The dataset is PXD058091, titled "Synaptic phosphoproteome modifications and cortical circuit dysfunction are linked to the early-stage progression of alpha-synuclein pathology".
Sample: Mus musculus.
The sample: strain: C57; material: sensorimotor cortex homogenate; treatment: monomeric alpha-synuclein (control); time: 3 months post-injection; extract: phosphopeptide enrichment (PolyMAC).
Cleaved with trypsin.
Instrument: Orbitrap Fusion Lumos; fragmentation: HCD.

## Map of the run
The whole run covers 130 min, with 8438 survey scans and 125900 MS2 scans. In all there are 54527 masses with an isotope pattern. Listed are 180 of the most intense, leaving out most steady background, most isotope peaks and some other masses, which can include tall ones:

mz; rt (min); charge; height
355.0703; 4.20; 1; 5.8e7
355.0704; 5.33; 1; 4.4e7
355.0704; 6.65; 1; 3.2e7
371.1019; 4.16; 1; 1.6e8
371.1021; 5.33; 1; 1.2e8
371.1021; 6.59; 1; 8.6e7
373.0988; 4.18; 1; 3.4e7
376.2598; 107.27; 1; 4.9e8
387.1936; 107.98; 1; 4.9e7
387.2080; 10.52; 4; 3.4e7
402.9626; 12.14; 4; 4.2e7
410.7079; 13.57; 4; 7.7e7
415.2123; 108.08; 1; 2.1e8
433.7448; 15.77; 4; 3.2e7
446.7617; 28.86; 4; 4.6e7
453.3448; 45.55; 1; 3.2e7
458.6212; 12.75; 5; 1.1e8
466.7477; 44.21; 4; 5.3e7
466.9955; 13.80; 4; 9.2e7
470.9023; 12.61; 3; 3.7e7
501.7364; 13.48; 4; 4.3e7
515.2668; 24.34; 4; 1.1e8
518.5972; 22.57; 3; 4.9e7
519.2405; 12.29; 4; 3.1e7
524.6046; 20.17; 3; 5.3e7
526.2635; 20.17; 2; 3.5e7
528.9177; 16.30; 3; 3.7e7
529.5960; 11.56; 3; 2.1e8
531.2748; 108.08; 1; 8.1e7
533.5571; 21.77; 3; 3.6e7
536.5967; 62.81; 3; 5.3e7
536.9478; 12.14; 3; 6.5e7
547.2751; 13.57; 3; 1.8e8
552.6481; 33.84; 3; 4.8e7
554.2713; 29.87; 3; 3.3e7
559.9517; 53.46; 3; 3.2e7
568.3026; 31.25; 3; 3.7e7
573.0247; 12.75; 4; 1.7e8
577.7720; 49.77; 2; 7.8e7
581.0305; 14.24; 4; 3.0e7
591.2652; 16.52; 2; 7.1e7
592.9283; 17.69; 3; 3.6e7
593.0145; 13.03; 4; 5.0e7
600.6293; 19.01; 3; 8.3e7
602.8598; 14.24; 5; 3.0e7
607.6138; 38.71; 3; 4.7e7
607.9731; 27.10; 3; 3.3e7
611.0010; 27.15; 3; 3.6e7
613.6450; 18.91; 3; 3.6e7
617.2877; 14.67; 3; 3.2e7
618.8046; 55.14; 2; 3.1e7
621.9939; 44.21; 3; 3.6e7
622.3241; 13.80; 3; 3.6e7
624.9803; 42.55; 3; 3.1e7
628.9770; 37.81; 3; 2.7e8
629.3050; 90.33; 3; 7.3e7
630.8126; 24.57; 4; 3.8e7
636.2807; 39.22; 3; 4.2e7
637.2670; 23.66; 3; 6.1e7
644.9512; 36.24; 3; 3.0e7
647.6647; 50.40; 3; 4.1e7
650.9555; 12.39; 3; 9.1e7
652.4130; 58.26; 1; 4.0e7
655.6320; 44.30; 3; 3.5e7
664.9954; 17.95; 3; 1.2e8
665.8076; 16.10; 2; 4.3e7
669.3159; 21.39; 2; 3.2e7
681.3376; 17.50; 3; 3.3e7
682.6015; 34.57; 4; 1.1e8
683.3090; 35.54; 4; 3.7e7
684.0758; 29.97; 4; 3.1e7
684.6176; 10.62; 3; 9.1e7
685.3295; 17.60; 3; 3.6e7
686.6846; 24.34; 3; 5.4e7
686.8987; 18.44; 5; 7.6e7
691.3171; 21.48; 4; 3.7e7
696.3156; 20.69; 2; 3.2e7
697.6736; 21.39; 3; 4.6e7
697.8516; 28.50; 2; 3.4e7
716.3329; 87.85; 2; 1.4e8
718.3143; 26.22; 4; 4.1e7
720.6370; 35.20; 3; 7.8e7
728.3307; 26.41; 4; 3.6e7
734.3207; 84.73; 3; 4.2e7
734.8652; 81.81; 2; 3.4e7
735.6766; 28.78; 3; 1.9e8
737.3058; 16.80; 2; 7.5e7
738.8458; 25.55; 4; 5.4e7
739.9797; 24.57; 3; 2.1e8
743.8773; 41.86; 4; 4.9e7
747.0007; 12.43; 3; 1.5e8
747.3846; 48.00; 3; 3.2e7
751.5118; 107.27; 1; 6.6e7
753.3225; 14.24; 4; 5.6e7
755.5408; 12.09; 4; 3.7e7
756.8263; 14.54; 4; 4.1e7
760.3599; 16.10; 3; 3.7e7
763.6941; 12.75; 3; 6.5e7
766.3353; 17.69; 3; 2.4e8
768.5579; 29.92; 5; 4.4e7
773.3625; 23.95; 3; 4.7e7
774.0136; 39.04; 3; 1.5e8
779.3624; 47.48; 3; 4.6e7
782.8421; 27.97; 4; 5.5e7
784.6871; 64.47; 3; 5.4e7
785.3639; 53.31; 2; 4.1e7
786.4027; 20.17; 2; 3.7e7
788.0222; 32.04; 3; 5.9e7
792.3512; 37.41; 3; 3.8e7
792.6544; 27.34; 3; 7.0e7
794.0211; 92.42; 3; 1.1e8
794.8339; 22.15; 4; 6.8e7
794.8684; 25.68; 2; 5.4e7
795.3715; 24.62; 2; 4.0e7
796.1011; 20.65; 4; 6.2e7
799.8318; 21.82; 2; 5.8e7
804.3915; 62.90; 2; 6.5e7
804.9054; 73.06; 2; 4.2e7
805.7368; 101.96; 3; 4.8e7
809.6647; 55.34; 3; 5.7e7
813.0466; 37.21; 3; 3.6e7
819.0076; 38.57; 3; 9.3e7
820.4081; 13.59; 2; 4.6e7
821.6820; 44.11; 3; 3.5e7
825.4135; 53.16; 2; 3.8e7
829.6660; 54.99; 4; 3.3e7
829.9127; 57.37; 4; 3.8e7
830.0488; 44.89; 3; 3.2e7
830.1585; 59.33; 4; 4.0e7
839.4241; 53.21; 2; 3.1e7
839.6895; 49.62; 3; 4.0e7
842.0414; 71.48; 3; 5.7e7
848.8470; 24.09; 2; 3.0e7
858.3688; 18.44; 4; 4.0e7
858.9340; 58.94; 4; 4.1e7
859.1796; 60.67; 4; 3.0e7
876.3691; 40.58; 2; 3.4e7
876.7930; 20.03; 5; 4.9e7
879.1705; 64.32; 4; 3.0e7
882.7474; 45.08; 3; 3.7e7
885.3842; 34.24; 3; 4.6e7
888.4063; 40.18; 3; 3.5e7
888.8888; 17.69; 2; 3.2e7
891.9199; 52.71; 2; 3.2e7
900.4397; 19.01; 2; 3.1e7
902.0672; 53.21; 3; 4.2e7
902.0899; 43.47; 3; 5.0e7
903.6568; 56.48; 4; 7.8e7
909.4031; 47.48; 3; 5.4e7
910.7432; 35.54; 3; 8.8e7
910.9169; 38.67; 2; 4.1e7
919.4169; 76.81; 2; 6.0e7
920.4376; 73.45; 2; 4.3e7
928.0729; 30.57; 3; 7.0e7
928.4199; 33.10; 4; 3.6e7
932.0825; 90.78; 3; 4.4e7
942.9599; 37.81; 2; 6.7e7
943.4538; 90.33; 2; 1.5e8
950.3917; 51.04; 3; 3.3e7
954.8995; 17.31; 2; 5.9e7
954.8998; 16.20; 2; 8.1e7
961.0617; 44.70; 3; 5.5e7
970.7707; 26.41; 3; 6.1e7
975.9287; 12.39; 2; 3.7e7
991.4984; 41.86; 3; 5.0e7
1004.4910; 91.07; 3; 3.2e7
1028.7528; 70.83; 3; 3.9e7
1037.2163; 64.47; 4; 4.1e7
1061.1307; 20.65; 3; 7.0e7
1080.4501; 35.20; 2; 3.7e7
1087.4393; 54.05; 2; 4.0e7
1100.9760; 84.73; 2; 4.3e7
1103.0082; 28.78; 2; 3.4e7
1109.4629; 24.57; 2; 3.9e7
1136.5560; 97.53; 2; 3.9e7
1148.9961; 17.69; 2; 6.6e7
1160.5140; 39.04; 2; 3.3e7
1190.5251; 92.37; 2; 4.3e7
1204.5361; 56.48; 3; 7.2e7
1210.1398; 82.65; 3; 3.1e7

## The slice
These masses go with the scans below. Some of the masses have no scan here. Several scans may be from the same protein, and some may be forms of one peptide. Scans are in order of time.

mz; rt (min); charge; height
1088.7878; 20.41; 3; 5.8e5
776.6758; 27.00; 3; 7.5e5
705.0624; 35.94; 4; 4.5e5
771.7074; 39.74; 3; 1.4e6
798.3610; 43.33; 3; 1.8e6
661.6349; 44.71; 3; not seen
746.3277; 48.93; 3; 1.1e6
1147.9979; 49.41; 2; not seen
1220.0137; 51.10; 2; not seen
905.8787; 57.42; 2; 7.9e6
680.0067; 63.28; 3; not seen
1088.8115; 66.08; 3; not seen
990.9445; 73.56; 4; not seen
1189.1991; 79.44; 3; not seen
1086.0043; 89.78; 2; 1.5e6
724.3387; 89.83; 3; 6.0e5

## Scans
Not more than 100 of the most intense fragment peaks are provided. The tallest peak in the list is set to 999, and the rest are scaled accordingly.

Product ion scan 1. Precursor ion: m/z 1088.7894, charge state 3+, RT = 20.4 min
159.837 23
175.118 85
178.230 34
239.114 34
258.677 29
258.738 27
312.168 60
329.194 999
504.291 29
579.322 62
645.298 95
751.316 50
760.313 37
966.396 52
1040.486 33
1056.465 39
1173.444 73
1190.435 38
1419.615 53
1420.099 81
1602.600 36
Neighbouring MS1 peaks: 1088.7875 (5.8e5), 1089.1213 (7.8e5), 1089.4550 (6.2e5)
Proposed sequence: LSLQHTQQNADGQEDGES(ph)ERNSDGSGDPGR - 30%; else LSLQHTQQNADGQEDGESERNS(ph)DGSGDPGR - 30%
Fragment assignments, taking the likeliest candidate: 329.19 y3; 645.30 y7; 175.12 y1; 579.32 b5; 312.17 y3-NH3; 1419.62 b27-H3PO4++; 751.32 y15-H3PO4++; 760.31 y8; 239.11 int. HT

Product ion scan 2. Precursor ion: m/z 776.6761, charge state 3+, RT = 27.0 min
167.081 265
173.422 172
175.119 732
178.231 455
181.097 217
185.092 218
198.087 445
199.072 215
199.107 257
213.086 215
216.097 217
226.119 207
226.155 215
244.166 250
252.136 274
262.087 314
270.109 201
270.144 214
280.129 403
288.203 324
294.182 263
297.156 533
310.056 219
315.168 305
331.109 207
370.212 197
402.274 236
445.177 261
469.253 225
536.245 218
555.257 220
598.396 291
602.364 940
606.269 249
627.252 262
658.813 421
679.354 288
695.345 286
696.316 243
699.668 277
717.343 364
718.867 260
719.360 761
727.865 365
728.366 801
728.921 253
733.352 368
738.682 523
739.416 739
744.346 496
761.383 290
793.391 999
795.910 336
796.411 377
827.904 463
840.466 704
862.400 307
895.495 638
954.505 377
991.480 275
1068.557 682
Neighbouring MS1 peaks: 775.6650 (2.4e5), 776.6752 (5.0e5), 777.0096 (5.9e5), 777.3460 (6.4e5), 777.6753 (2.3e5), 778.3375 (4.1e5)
Proposed sequence: QSVM(ox)NS(ph)PTATM(ox)NNTHSNILR - 98%
Fragment assignments: 793.39 y14++; 602.36 y5; 739.42 y6; 175.12 y1; 840.47 y7; 1068.56 y9; 297.16 b3-H2O; 827.90 y15-H3PO4++; 198.09 b2-H2O; 658.81 y11++; 954.51 y8; 288.20 y2; 315.17 b3; 252.14 int. PTA-H2O; 445.18 b4-NH3; 469.25 y8-NH3++; 216.10 b2; 199.07 b2-NH3; 270.14 int. PTA; 370.21 y6++

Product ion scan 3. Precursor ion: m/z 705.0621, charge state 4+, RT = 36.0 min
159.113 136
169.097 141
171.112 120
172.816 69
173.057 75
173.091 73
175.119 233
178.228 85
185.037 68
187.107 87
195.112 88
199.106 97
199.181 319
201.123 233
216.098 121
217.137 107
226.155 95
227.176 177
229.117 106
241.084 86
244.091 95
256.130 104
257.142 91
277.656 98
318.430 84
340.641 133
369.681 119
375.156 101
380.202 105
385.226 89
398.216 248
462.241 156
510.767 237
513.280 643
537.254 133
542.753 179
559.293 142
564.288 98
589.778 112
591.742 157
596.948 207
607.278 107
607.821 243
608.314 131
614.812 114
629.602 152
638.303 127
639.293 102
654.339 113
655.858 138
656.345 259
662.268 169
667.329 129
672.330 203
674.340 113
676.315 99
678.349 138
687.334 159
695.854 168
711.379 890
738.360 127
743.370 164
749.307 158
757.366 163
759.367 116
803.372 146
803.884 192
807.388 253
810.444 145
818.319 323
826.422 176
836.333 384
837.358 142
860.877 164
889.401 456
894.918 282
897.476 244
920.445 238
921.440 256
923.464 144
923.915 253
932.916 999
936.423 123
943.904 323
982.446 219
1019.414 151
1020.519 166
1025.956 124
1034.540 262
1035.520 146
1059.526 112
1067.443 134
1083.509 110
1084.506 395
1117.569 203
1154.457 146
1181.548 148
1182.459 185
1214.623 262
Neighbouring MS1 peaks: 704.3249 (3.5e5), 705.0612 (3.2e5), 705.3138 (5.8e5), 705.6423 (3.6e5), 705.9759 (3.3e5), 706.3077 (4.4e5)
Proposed sequence: RATS(ph)PSSSVSGDFDDGHHSVPTPGPSR - 80%; else RAT(ph)SPSSSVSGDFDDGHHSVPTPGPSR - 15%
Fragment assignments, taking the likeliest candidate: 932.92 y18++; 711.38 y7; 513.28 y5; 889.40 y17++; 836.33 b8-H2O; 1034.54 y10; 923.92 y18-H2O++; 398.22 b4-H3PO4; 897.48 y9; 175.12 y1; 982.45 y19++; 672.33 y13++; 662.27 b6-H2O; 860.88 y16++; 749.31 b7-H2O; 803.37 y15++; 810.44 y8; 340.64 b6++; 1025.96 y20++; 614.81 y12++; 256.13 int. TPG; 375.16 b7-H2O++; 257.14 y5++

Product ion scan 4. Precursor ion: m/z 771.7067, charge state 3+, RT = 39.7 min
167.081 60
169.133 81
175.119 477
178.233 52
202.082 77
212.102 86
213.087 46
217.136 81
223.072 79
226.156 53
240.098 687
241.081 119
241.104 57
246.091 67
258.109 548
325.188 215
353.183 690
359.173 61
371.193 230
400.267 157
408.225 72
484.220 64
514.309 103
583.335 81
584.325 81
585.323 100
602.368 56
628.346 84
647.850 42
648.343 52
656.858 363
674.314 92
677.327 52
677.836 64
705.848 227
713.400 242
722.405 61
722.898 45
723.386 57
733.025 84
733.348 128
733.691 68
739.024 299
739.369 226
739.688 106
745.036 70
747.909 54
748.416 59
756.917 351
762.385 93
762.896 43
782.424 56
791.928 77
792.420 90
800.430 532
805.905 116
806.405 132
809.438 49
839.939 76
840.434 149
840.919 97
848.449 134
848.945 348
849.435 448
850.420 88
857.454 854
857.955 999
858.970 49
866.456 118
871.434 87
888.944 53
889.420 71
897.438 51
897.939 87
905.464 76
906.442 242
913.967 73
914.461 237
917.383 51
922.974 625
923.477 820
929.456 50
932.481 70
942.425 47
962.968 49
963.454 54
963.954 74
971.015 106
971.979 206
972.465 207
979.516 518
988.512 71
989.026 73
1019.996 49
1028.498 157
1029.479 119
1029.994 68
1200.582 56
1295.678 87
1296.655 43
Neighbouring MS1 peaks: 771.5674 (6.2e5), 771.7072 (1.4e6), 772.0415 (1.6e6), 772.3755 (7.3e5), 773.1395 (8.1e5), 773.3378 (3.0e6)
Proposed sequence: EQLMNSSLGSGTASLRS(ph)NPKR - 55%; else EQLMNSSLGS(ph)GTASLRSNPKR - 25%; else EQLMNSSLGSGTAS(ph)LRSNPKR - 10%; else EQLMNSSLGSGT(ph)ASLRSNPKR - 5%
Fragment assignments, taking the likeliest candidate: 857.96 y17-H3PO4++ M+1; 857.45 y17-H3PO4++; 923.48 y18-H3PO4++ M+1; 353.18 b3-H2O; 240.10 b2-H2O; 922.97 y18-H3PO4++; 258.11 b2; 800.43 y16-H3PO4++; 979.52 y19-H3PO4++; 175.12 y1; 656.86 y13-H3PO4++; 756.92 y15-H3PO4++; 713.40 y14-H3PO4++; 906.44 y17++; 371.19 b3; 705.85 y13++; 400.27 y3; 1028.50 y19++; 806.41 y15++ M+1; 241.08 b2-NH3; 1029.48 b10-H2O; 805.91 y15++; 514.31 y4; 762.39 y14++; 897.94 y17-NH3++; 212.10 int. NP; 628.35 y12-H3PO4++; 583.34 y5-H3PO4; 202.08 int. NS; 963.95 y18-NH3++ M+1; 932.48 y7-H2O; 246.09 int. MN; 484.22 b4-H2O; 359.17 int. LMN; 963.45 y18-NH3++; 226.16 int. PK; 897.44 y17-H2O++; 1020.00 y19-NH3++; 962.97 y18-H2O++; 942.43 b9-H2O

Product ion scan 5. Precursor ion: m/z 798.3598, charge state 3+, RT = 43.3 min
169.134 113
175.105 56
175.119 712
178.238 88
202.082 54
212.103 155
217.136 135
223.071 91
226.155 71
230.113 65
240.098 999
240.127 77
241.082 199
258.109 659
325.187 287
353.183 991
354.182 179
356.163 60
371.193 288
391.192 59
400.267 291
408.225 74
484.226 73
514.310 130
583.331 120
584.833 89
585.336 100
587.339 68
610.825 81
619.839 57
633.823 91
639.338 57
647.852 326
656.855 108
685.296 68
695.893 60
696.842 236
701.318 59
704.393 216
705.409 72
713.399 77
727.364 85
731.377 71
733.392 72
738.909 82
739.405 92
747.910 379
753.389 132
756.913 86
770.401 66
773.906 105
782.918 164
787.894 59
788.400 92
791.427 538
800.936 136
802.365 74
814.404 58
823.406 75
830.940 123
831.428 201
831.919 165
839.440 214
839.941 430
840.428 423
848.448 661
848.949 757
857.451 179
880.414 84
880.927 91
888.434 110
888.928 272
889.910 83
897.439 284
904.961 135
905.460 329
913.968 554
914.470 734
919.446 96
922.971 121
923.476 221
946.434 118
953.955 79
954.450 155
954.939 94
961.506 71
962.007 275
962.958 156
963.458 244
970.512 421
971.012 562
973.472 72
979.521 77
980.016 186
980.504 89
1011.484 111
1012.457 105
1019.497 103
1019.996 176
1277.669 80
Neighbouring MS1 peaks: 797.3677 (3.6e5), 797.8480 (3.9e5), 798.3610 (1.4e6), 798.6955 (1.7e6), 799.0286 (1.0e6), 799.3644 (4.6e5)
Proposed sequence: EQLMNSSLGS(ph)GTASLRS(ph)NPKR - 65%; else EQLMNS(ph)SLGSGTASLRS(ph)NPKR - 15%
Fragment assignments, taking the likeliest candidate: 240.10 b2-H2O; 353.18 b3-H2O; 175.12 y1; 258.11 b2; 400.27 y3; 371.19 b3; 897.44 y17-H3PO4++; 963.46 y18-H3PO4++ M+1; 696.84 y13-H3PO4++; 241.08 b2-NH3; 962.96 y18-H3PO4++; 753.39 y14-H3PO4++; 514.31 y4; 583.33 y5-H3PO4; 946.43 y17++; 585.34 y11-H3PO4++ M+1; 633.82 y11++; 584.83 y11-H3PO4++; 802.37 y14++; 484.23 b4-H2O; 685.30 b6-H2O; 230.11 a2

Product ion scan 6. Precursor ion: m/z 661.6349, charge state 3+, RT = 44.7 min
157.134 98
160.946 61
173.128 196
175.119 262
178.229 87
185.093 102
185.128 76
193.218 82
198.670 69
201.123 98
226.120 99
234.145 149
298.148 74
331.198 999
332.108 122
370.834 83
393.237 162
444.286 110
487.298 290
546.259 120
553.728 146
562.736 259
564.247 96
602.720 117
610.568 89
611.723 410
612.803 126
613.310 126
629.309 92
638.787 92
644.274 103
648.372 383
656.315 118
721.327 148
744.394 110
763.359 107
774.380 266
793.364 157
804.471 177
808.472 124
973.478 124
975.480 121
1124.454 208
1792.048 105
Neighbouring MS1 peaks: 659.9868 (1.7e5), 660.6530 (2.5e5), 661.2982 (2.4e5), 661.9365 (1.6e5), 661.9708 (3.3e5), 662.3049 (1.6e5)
Proposed sequence: RVHSDS(ph)ETDDIGFIPSK - 55%; else RVHS(ph)DSETDDIGFIPSK - 30%; else RVHSDSET(ph)DDIGFIPSK - 15%
Fragment assignments, taking the likeliest candidate: 331.20 y3; 611.72 b10++; 648.37 y6; 562.74 b10-H3PO4++; 1124.45 b10-H3PO4; 393.24 b3; 793.36 b7-H3PO4; 234.15 y2; 721.33 b13-H3PO4++; 332.11 int. TDD; 602.72 b10-H2O++; 444.29 y4; 185.09 int. PS; 298.15 b5++

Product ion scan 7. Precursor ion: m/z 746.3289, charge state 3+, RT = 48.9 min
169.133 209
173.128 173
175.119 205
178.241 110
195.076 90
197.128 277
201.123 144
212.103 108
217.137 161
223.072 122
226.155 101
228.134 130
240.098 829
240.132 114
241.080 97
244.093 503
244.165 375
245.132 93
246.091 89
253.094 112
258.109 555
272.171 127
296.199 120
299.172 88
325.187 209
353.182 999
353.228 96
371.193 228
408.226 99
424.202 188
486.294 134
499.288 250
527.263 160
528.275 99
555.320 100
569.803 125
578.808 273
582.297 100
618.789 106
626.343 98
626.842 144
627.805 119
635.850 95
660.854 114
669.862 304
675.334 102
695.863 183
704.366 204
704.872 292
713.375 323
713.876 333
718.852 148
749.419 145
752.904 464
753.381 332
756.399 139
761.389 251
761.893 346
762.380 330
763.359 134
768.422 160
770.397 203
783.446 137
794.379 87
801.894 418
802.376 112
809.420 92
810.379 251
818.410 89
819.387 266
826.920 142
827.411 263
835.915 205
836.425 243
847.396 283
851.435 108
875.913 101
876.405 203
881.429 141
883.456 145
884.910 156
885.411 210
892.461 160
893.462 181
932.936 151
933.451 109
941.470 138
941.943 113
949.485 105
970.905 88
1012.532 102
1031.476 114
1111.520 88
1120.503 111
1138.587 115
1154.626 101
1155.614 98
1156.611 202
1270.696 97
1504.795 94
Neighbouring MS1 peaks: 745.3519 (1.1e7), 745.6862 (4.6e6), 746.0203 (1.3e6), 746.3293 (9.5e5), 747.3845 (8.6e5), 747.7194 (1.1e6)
Proposed sequence: EQLMNSS(ph)LGSGTASLRS(ph)NPK - 40%; else EQLMNSSLGS(ph)GTASLRS(ph)NPK - 15%; else EQLMNSS(ph)LGSGTAS(ph)LRSNPK - 10%; else EQLMNSSLGSGT(ph)ASLRS(ph)NPK - 5%
Fragment assignments, taking the likeliest candidate: 353.18 b3-H2O; 240.10 b2-H2O; 258.11 b2; 244.17 y2; 578.81 y12-H3PO4++; 819.39 y16-H3PO4++; 371.19 b3; 885.41 b8-H3PO4; 1156.61 y12-H3PO4; 527.26 y9++; 884.91 y17-H3PO4++; 718.85 y14-H3PO4++; 881.43 y7; 783.45 y7-H3PO4; 627.81 y12++; 618.79 y12-H2O++; 675.33 y13-H2O++; 226.16 y2-H2O; 241.08 b2-NH3; 794.38 y6

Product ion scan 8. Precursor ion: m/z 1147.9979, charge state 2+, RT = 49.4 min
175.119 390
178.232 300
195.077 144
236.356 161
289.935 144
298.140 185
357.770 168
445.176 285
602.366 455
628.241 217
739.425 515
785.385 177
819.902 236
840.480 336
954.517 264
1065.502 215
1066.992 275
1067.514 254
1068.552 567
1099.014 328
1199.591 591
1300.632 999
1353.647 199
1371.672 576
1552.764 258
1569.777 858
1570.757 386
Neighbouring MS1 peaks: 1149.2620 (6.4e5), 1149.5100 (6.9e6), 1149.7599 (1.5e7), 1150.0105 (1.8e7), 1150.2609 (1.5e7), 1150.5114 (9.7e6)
Compared with scan 2, this peptide measures about 33.03 Da lighter. Shared peaks include that scan's y1, y5, y6, y7, y8 and y9.
Proposed sequence: (pyro)-QSVM(ox)NS(ph)PTATMNNTHSNILR - 99%
Fragment assignments: 1300.63 y11; 1569.78 y14; 1199.59 y10; 1371.67 y12; 1068.55 y9; 739.43 y6; 602.37 y5; 175.12 y1; 840.48 y7; 1099.01 p-H3PO4++; 445.18 b4; 954.52 y8; 1552.76 y14-NH3; 819.90 y15-H3PO4++; 628.24 b6-H3PO4; 1353.65 y12-H2O; 298.14 b3; 785.39 y14++

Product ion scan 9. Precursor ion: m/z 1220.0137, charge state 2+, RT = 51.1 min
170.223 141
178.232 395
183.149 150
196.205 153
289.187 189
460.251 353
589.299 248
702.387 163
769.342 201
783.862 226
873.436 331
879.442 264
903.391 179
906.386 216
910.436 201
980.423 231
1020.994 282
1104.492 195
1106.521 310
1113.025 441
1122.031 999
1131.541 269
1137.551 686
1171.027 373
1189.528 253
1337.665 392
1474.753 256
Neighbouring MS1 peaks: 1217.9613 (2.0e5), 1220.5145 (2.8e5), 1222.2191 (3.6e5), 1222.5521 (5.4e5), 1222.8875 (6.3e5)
Proposed sequence: S(ph)DVSDIS(ph)THTVTYGNIEGNAAK - 45%; else SDVS(ph)DIS(ph)THTVTYGNIEGNAAK - 20%; else S(ph)DVS(ph)DISTHTVTYGNIEGNAAK - 10%; else S(ph)DVSDIST(ph)HTVTYGNIEGNAAK - 10%
Fragment assignments, taking the likeliest candidate: 1137.55 y11; 1337.67 y13; 1171.03 p-H3PO4++; 460.25 y5; 873.44 y9; 879.44 y17-H3PO4++; 1474.75 y14; 589.30 y6; 289.19 y3; 702.39 y7

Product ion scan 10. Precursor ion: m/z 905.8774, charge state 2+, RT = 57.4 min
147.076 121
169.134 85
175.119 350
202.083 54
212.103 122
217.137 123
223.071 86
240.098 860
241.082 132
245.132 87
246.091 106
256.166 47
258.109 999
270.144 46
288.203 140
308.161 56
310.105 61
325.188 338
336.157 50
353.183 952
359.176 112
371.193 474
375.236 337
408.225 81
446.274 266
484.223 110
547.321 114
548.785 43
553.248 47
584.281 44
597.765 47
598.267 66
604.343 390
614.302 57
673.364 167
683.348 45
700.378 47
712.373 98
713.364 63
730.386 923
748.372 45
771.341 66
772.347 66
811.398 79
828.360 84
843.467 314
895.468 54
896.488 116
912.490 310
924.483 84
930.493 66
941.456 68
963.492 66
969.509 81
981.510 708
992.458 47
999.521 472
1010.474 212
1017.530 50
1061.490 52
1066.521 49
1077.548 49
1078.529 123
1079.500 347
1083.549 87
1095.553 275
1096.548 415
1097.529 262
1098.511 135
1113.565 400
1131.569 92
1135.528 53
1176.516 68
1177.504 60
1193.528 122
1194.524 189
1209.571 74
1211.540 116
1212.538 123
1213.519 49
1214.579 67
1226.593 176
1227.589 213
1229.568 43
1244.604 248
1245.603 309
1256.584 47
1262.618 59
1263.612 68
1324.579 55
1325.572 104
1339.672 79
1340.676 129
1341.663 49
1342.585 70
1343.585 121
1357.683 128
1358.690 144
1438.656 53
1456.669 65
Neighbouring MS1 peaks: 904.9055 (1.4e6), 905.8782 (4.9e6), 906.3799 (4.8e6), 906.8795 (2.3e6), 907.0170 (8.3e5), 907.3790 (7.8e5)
Proposed sequence: EQLMNSS(ph)LGS(ph)GTASLR - 60%; else EQLMNS(ph)SLGS(ph)GTASLR - 40%
Fragment assignments, taking the likeliest candidate: 258.11 b2; 353.18 b3-H2O; 730.39 y8-H3PO4; 240.10 b2-H2O; 371.19 b3; 604.34 y6; 175.12 y1; 375.24 y3; 843.47 y9-H3PO4; 446.27 y4; 1010.47 y10-H3PO4; 673.36 y7-H3PO4; 288.20 y2; 241.08 b2-NH3; 1212.54 y12-H3PO4 M+1; 217.14 int. LM-CO; 1211.54 y12-H3PO4; 547.32 y5; 359.18 int. LMN; 484.22 b4-H2O; 246.09 int. MN; 245.13 int. LM; 828.36 y8; 1342.59 y13-H3PO4; 941.46 y9; 598.27 b5-H2O; 771.34 y7; 202.08 int. NS

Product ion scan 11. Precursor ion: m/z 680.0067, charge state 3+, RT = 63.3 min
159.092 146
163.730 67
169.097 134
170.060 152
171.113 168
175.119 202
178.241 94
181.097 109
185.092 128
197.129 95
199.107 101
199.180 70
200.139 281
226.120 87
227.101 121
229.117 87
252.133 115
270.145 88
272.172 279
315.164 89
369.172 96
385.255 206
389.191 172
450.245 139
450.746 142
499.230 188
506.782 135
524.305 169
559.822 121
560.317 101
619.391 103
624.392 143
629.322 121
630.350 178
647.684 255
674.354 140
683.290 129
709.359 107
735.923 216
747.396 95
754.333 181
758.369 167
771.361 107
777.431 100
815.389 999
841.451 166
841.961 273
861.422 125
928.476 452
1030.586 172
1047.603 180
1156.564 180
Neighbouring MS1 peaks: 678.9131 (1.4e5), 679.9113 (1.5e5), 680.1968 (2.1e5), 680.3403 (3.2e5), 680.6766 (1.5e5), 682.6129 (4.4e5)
Proposed sequence: RYS(ph)PVAKDLLGEEDIPR - 99%
Fragment assignments: 815.39 y7; 928.48 y8; 200.14 int. AK; 272.17 y2; 385.26 y3; 175.12 y1; 499.23 b8++; 754.33 b6; 389.19 b3-H3PO4; 171.11 int. VA; 758.37 y6; 450.75 b8-H3PO4++ M+1; 450.25 b8-H3PO4++; 506.78 b9-H3PO4++; 683.29 b5; 629.32 y5; 197.13 int. PV; 315.16 y5++; 229.12 int. DL

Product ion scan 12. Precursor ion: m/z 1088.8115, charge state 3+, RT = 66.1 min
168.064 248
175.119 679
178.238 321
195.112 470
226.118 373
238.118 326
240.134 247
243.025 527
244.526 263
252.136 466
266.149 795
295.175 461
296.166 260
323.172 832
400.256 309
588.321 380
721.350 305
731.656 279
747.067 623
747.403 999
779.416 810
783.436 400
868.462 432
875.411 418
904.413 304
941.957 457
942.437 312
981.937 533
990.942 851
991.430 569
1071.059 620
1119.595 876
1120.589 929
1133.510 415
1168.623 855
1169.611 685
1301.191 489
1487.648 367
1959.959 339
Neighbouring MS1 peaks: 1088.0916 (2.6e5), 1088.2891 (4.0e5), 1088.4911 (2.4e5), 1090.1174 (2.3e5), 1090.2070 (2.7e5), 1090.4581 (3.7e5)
Proposed sequence: no confident match

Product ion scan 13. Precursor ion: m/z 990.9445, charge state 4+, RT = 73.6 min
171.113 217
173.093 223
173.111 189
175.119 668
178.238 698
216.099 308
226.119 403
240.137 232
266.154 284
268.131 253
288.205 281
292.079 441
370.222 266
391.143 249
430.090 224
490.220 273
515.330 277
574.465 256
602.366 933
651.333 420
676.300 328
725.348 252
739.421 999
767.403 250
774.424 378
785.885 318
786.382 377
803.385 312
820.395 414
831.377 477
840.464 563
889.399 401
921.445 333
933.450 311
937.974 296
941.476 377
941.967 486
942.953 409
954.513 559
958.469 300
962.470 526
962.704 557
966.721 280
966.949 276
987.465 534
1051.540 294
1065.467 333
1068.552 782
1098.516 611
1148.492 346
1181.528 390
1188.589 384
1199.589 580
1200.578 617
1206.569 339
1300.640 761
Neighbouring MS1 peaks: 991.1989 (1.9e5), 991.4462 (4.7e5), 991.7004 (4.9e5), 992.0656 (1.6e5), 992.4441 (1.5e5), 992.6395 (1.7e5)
Compared with scan 2, this peptide measures about 1632.74 Da heavier. The peaks in common include that scan's y1, y2, y5, y6, y7, y8 and y9.
Proposed sequence: GIYSC(cam)IHGVAIEERQS(ph)VMNS(ph)PTATMNNTHSNILR - 65%; else GIYS(ph)C(cam)IHGVAIEERQSVMNS(ph)PTATMNNTHSNILR - 10%; else GIYSC(cam)IHGVAIEERQSVMNS(ph)PT(ph)ATMNNTHSNILR - 5%
Fragment assignments, taking the likeliest candidate: 739.42 y6; 602.37 y5; 1068.55 y9; 1300.64 b12; 175.12 y1; 1199.59 y10; 840.46 y7; 954.51 y8; 987.47 b9; 831.38 b7; 941.48 b17-H3PO4++; 676.30 b6-H2O; 803.39 a7; 1051.54 y9-NH3; 288.21 y2; 515.33 y4; 171.11 b2

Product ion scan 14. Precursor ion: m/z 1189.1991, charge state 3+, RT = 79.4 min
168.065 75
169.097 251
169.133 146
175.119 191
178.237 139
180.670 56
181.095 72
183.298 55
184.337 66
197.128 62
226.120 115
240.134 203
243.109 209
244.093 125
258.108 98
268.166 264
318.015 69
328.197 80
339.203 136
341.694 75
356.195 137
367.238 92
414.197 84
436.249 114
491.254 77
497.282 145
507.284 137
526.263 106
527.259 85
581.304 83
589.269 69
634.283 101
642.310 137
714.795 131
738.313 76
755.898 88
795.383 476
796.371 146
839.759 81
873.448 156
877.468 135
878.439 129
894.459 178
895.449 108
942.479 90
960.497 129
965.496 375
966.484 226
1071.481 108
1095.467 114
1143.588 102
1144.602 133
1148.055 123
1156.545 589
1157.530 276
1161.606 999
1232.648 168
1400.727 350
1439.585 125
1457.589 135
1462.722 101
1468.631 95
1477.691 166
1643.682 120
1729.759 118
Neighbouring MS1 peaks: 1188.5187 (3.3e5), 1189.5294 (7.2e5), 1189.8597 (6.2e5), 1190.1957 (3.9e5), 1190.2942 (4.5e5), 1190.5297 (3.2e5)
Proposed sequence: AGNLYDIS(ph)EDNS(ph)LQELDQPAAPVAVSSNASTTK - 90%
Fragment assignments: 1161.61 y12; 1156.55 p-H3PO4+++; 795.38 y8; 965.50 y10; 1400.73 y15; 268.17 int. APV; 169.10 int. PA; 243.11 b3; 240.13 int. PAA; 894.46 y9; 1232.65 y13; 169.13 int. PV-CO; 507.28 y5; 356.20 b4; 339.20 int. AAPV; 1144.60 y12-NH3; 244.09 int. DQ; 226.12 int. QP; 1143.59 y12-H2O; 634.28 b6; 258.11 int. QE; 755.90 y16-H2O++; 581.30 y12++; 328.20 a4; 197.13 int. PV

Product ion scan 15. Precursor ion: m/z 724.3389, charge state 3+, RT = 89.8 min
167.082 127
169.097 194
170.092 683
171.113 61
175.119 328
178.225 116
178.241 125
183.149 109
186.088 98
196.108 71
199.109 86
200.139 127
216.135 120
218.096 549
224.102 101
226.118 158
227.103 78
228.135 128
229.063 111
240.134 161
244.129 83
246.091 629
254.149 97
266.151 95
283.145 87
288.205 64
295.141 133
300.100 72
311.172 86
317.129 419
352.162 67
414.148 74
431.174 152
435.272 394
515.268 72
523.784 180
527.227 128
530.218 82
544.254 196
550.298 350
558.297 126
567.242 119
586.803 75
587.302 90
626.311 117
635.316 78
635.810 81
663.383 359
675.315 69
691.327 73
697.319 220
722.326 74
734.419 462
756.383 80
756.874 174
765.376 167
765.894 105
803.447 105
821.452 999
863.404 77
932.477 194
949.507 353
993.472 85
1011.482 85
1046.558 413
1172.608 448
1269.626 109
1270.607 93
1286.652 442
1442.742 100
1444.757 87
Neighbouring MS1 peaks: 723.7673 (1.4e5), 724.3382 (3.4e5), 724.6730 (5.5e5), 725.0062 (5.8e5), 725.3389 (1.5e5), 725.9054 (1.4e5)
Proposed sequence: NMANLSGVNGS(ph)PQSALDFIR - 99%
Fragment assignments: 821.45 y7; 246.09 b2; 218.10 a2; 734.42 y6; 1172.61 y11-H3PO4; 1286.65 y12-H3PO4; 317.13 b3; 1046.56 y9; 435.27 y3; 663.38 y5; 949.51 y8; 550.30 y4; 175.12 y1; 544.25 b5; 932.48 y8-NH3; 523.78 y9++; 765.38 y15-H3PO4++; 226.12 int. PQ; 431.17 b4; 228.14 int. NL; 527.23 b5-NH3; 200.14 int. NL-CO; 558.30 y10-H3PO4++; 229.06 b2-NH3; 803.45 y7-H2O; 1442.74 y14-H3PO4; 186.09 int. AN; 587.30 y11-H3PO4++ M+1; 244.13 int. SGV; 586.80 y11-H3PO4++; 414.15 b4-NH3; 515.27 y9-NH3++; 300.10 b3-NH3; 288.21 y2

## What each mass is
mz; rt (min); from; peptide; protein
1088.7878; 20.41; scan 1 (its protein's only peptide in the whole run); LSLQHTQQNADGQEDGES(ph)ERNSDGSGDPGR (only a guess); Nos1ap, if the peptide is right (rests on one peptide)
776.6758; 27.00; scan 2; QSVM(ox)NS(ph)PTATM(ox)NNTHSNILR; Grin2b
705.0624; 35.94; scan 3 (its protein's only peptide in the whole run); RATS(ph)PSSSVSGDFDDGHHSVPTPGPSR (site uncertain); Pbrm1 (rests on one peptide)
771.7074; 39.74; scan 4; EQLMNSSLGSGTASLRS(ph)NPKR (site uncertain); Dlg4
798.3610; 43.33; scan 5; EQLMNSSLGS(ph)GTASLRS(ph)NPKR (uncertain); Dlg4, if the peptide is right
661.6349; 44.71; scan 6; RVHSDS(ph)ETDDIGFIPSK (site uncertain); Dlg4
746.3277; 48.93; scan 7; EQLMNSS(ph)LGSGTASLRS(ph)NPK (only a guess); Dlg4, if the peptide is right
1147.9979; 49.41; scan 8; (pyro)-QSVM(ox)NS(ph)PTATMNNTHSNILR; Grin2b
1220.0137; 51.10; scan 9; S(ph)DVSDIS(ph)THTVTYGNIEGNAAK (site uncertain); Grin2b
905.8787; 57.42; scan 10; EQLMNSS(ph)LGS(ph)GTASLR (site uncertain); Dlg4
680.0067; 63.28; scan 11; RYS(ph)PVAKDLLGEEDIPR; Dlg4
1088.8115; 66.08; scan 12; unlabelled; -
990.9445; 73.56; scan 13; GIYSC(cam)IHGVAIEERQS(ph)VMNS(ph)PTATMNNTHSNILR (uncertain); Grin2b, if the peptide is right
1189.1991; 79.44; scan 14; AGNLYDIS(ph)EDNS(ph)LQELDQPAAPVAVSSNASTTK; Grin2b
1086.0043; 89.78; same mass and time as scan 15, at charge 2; NMANLSGVNGS(ph)PQSALDFIR; Grin2b
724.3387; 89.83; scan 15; NMANLSGVNGS(ph)PQSALDFIR; Grin2b

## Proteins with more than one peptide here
- Scans 2, 8, 9, 14 and 15: 4 peptides of Glutamate receptor ionotropic, NMDA 2B (Grin2b, Q01097). These scans cover residues 881-900, 907-926, 1058-1079 and 1248-1280 of its 1482 residues. Scan 13 may belong here too.
- Scans 4, 6, 10 and 11: 4 peptides of Disks large homolog 4 (Dlg4, Q62108). These scans cover residues 293-309, 409-429 and 475-491 of its 724 residues. Scans 5 and 7 may belong here too.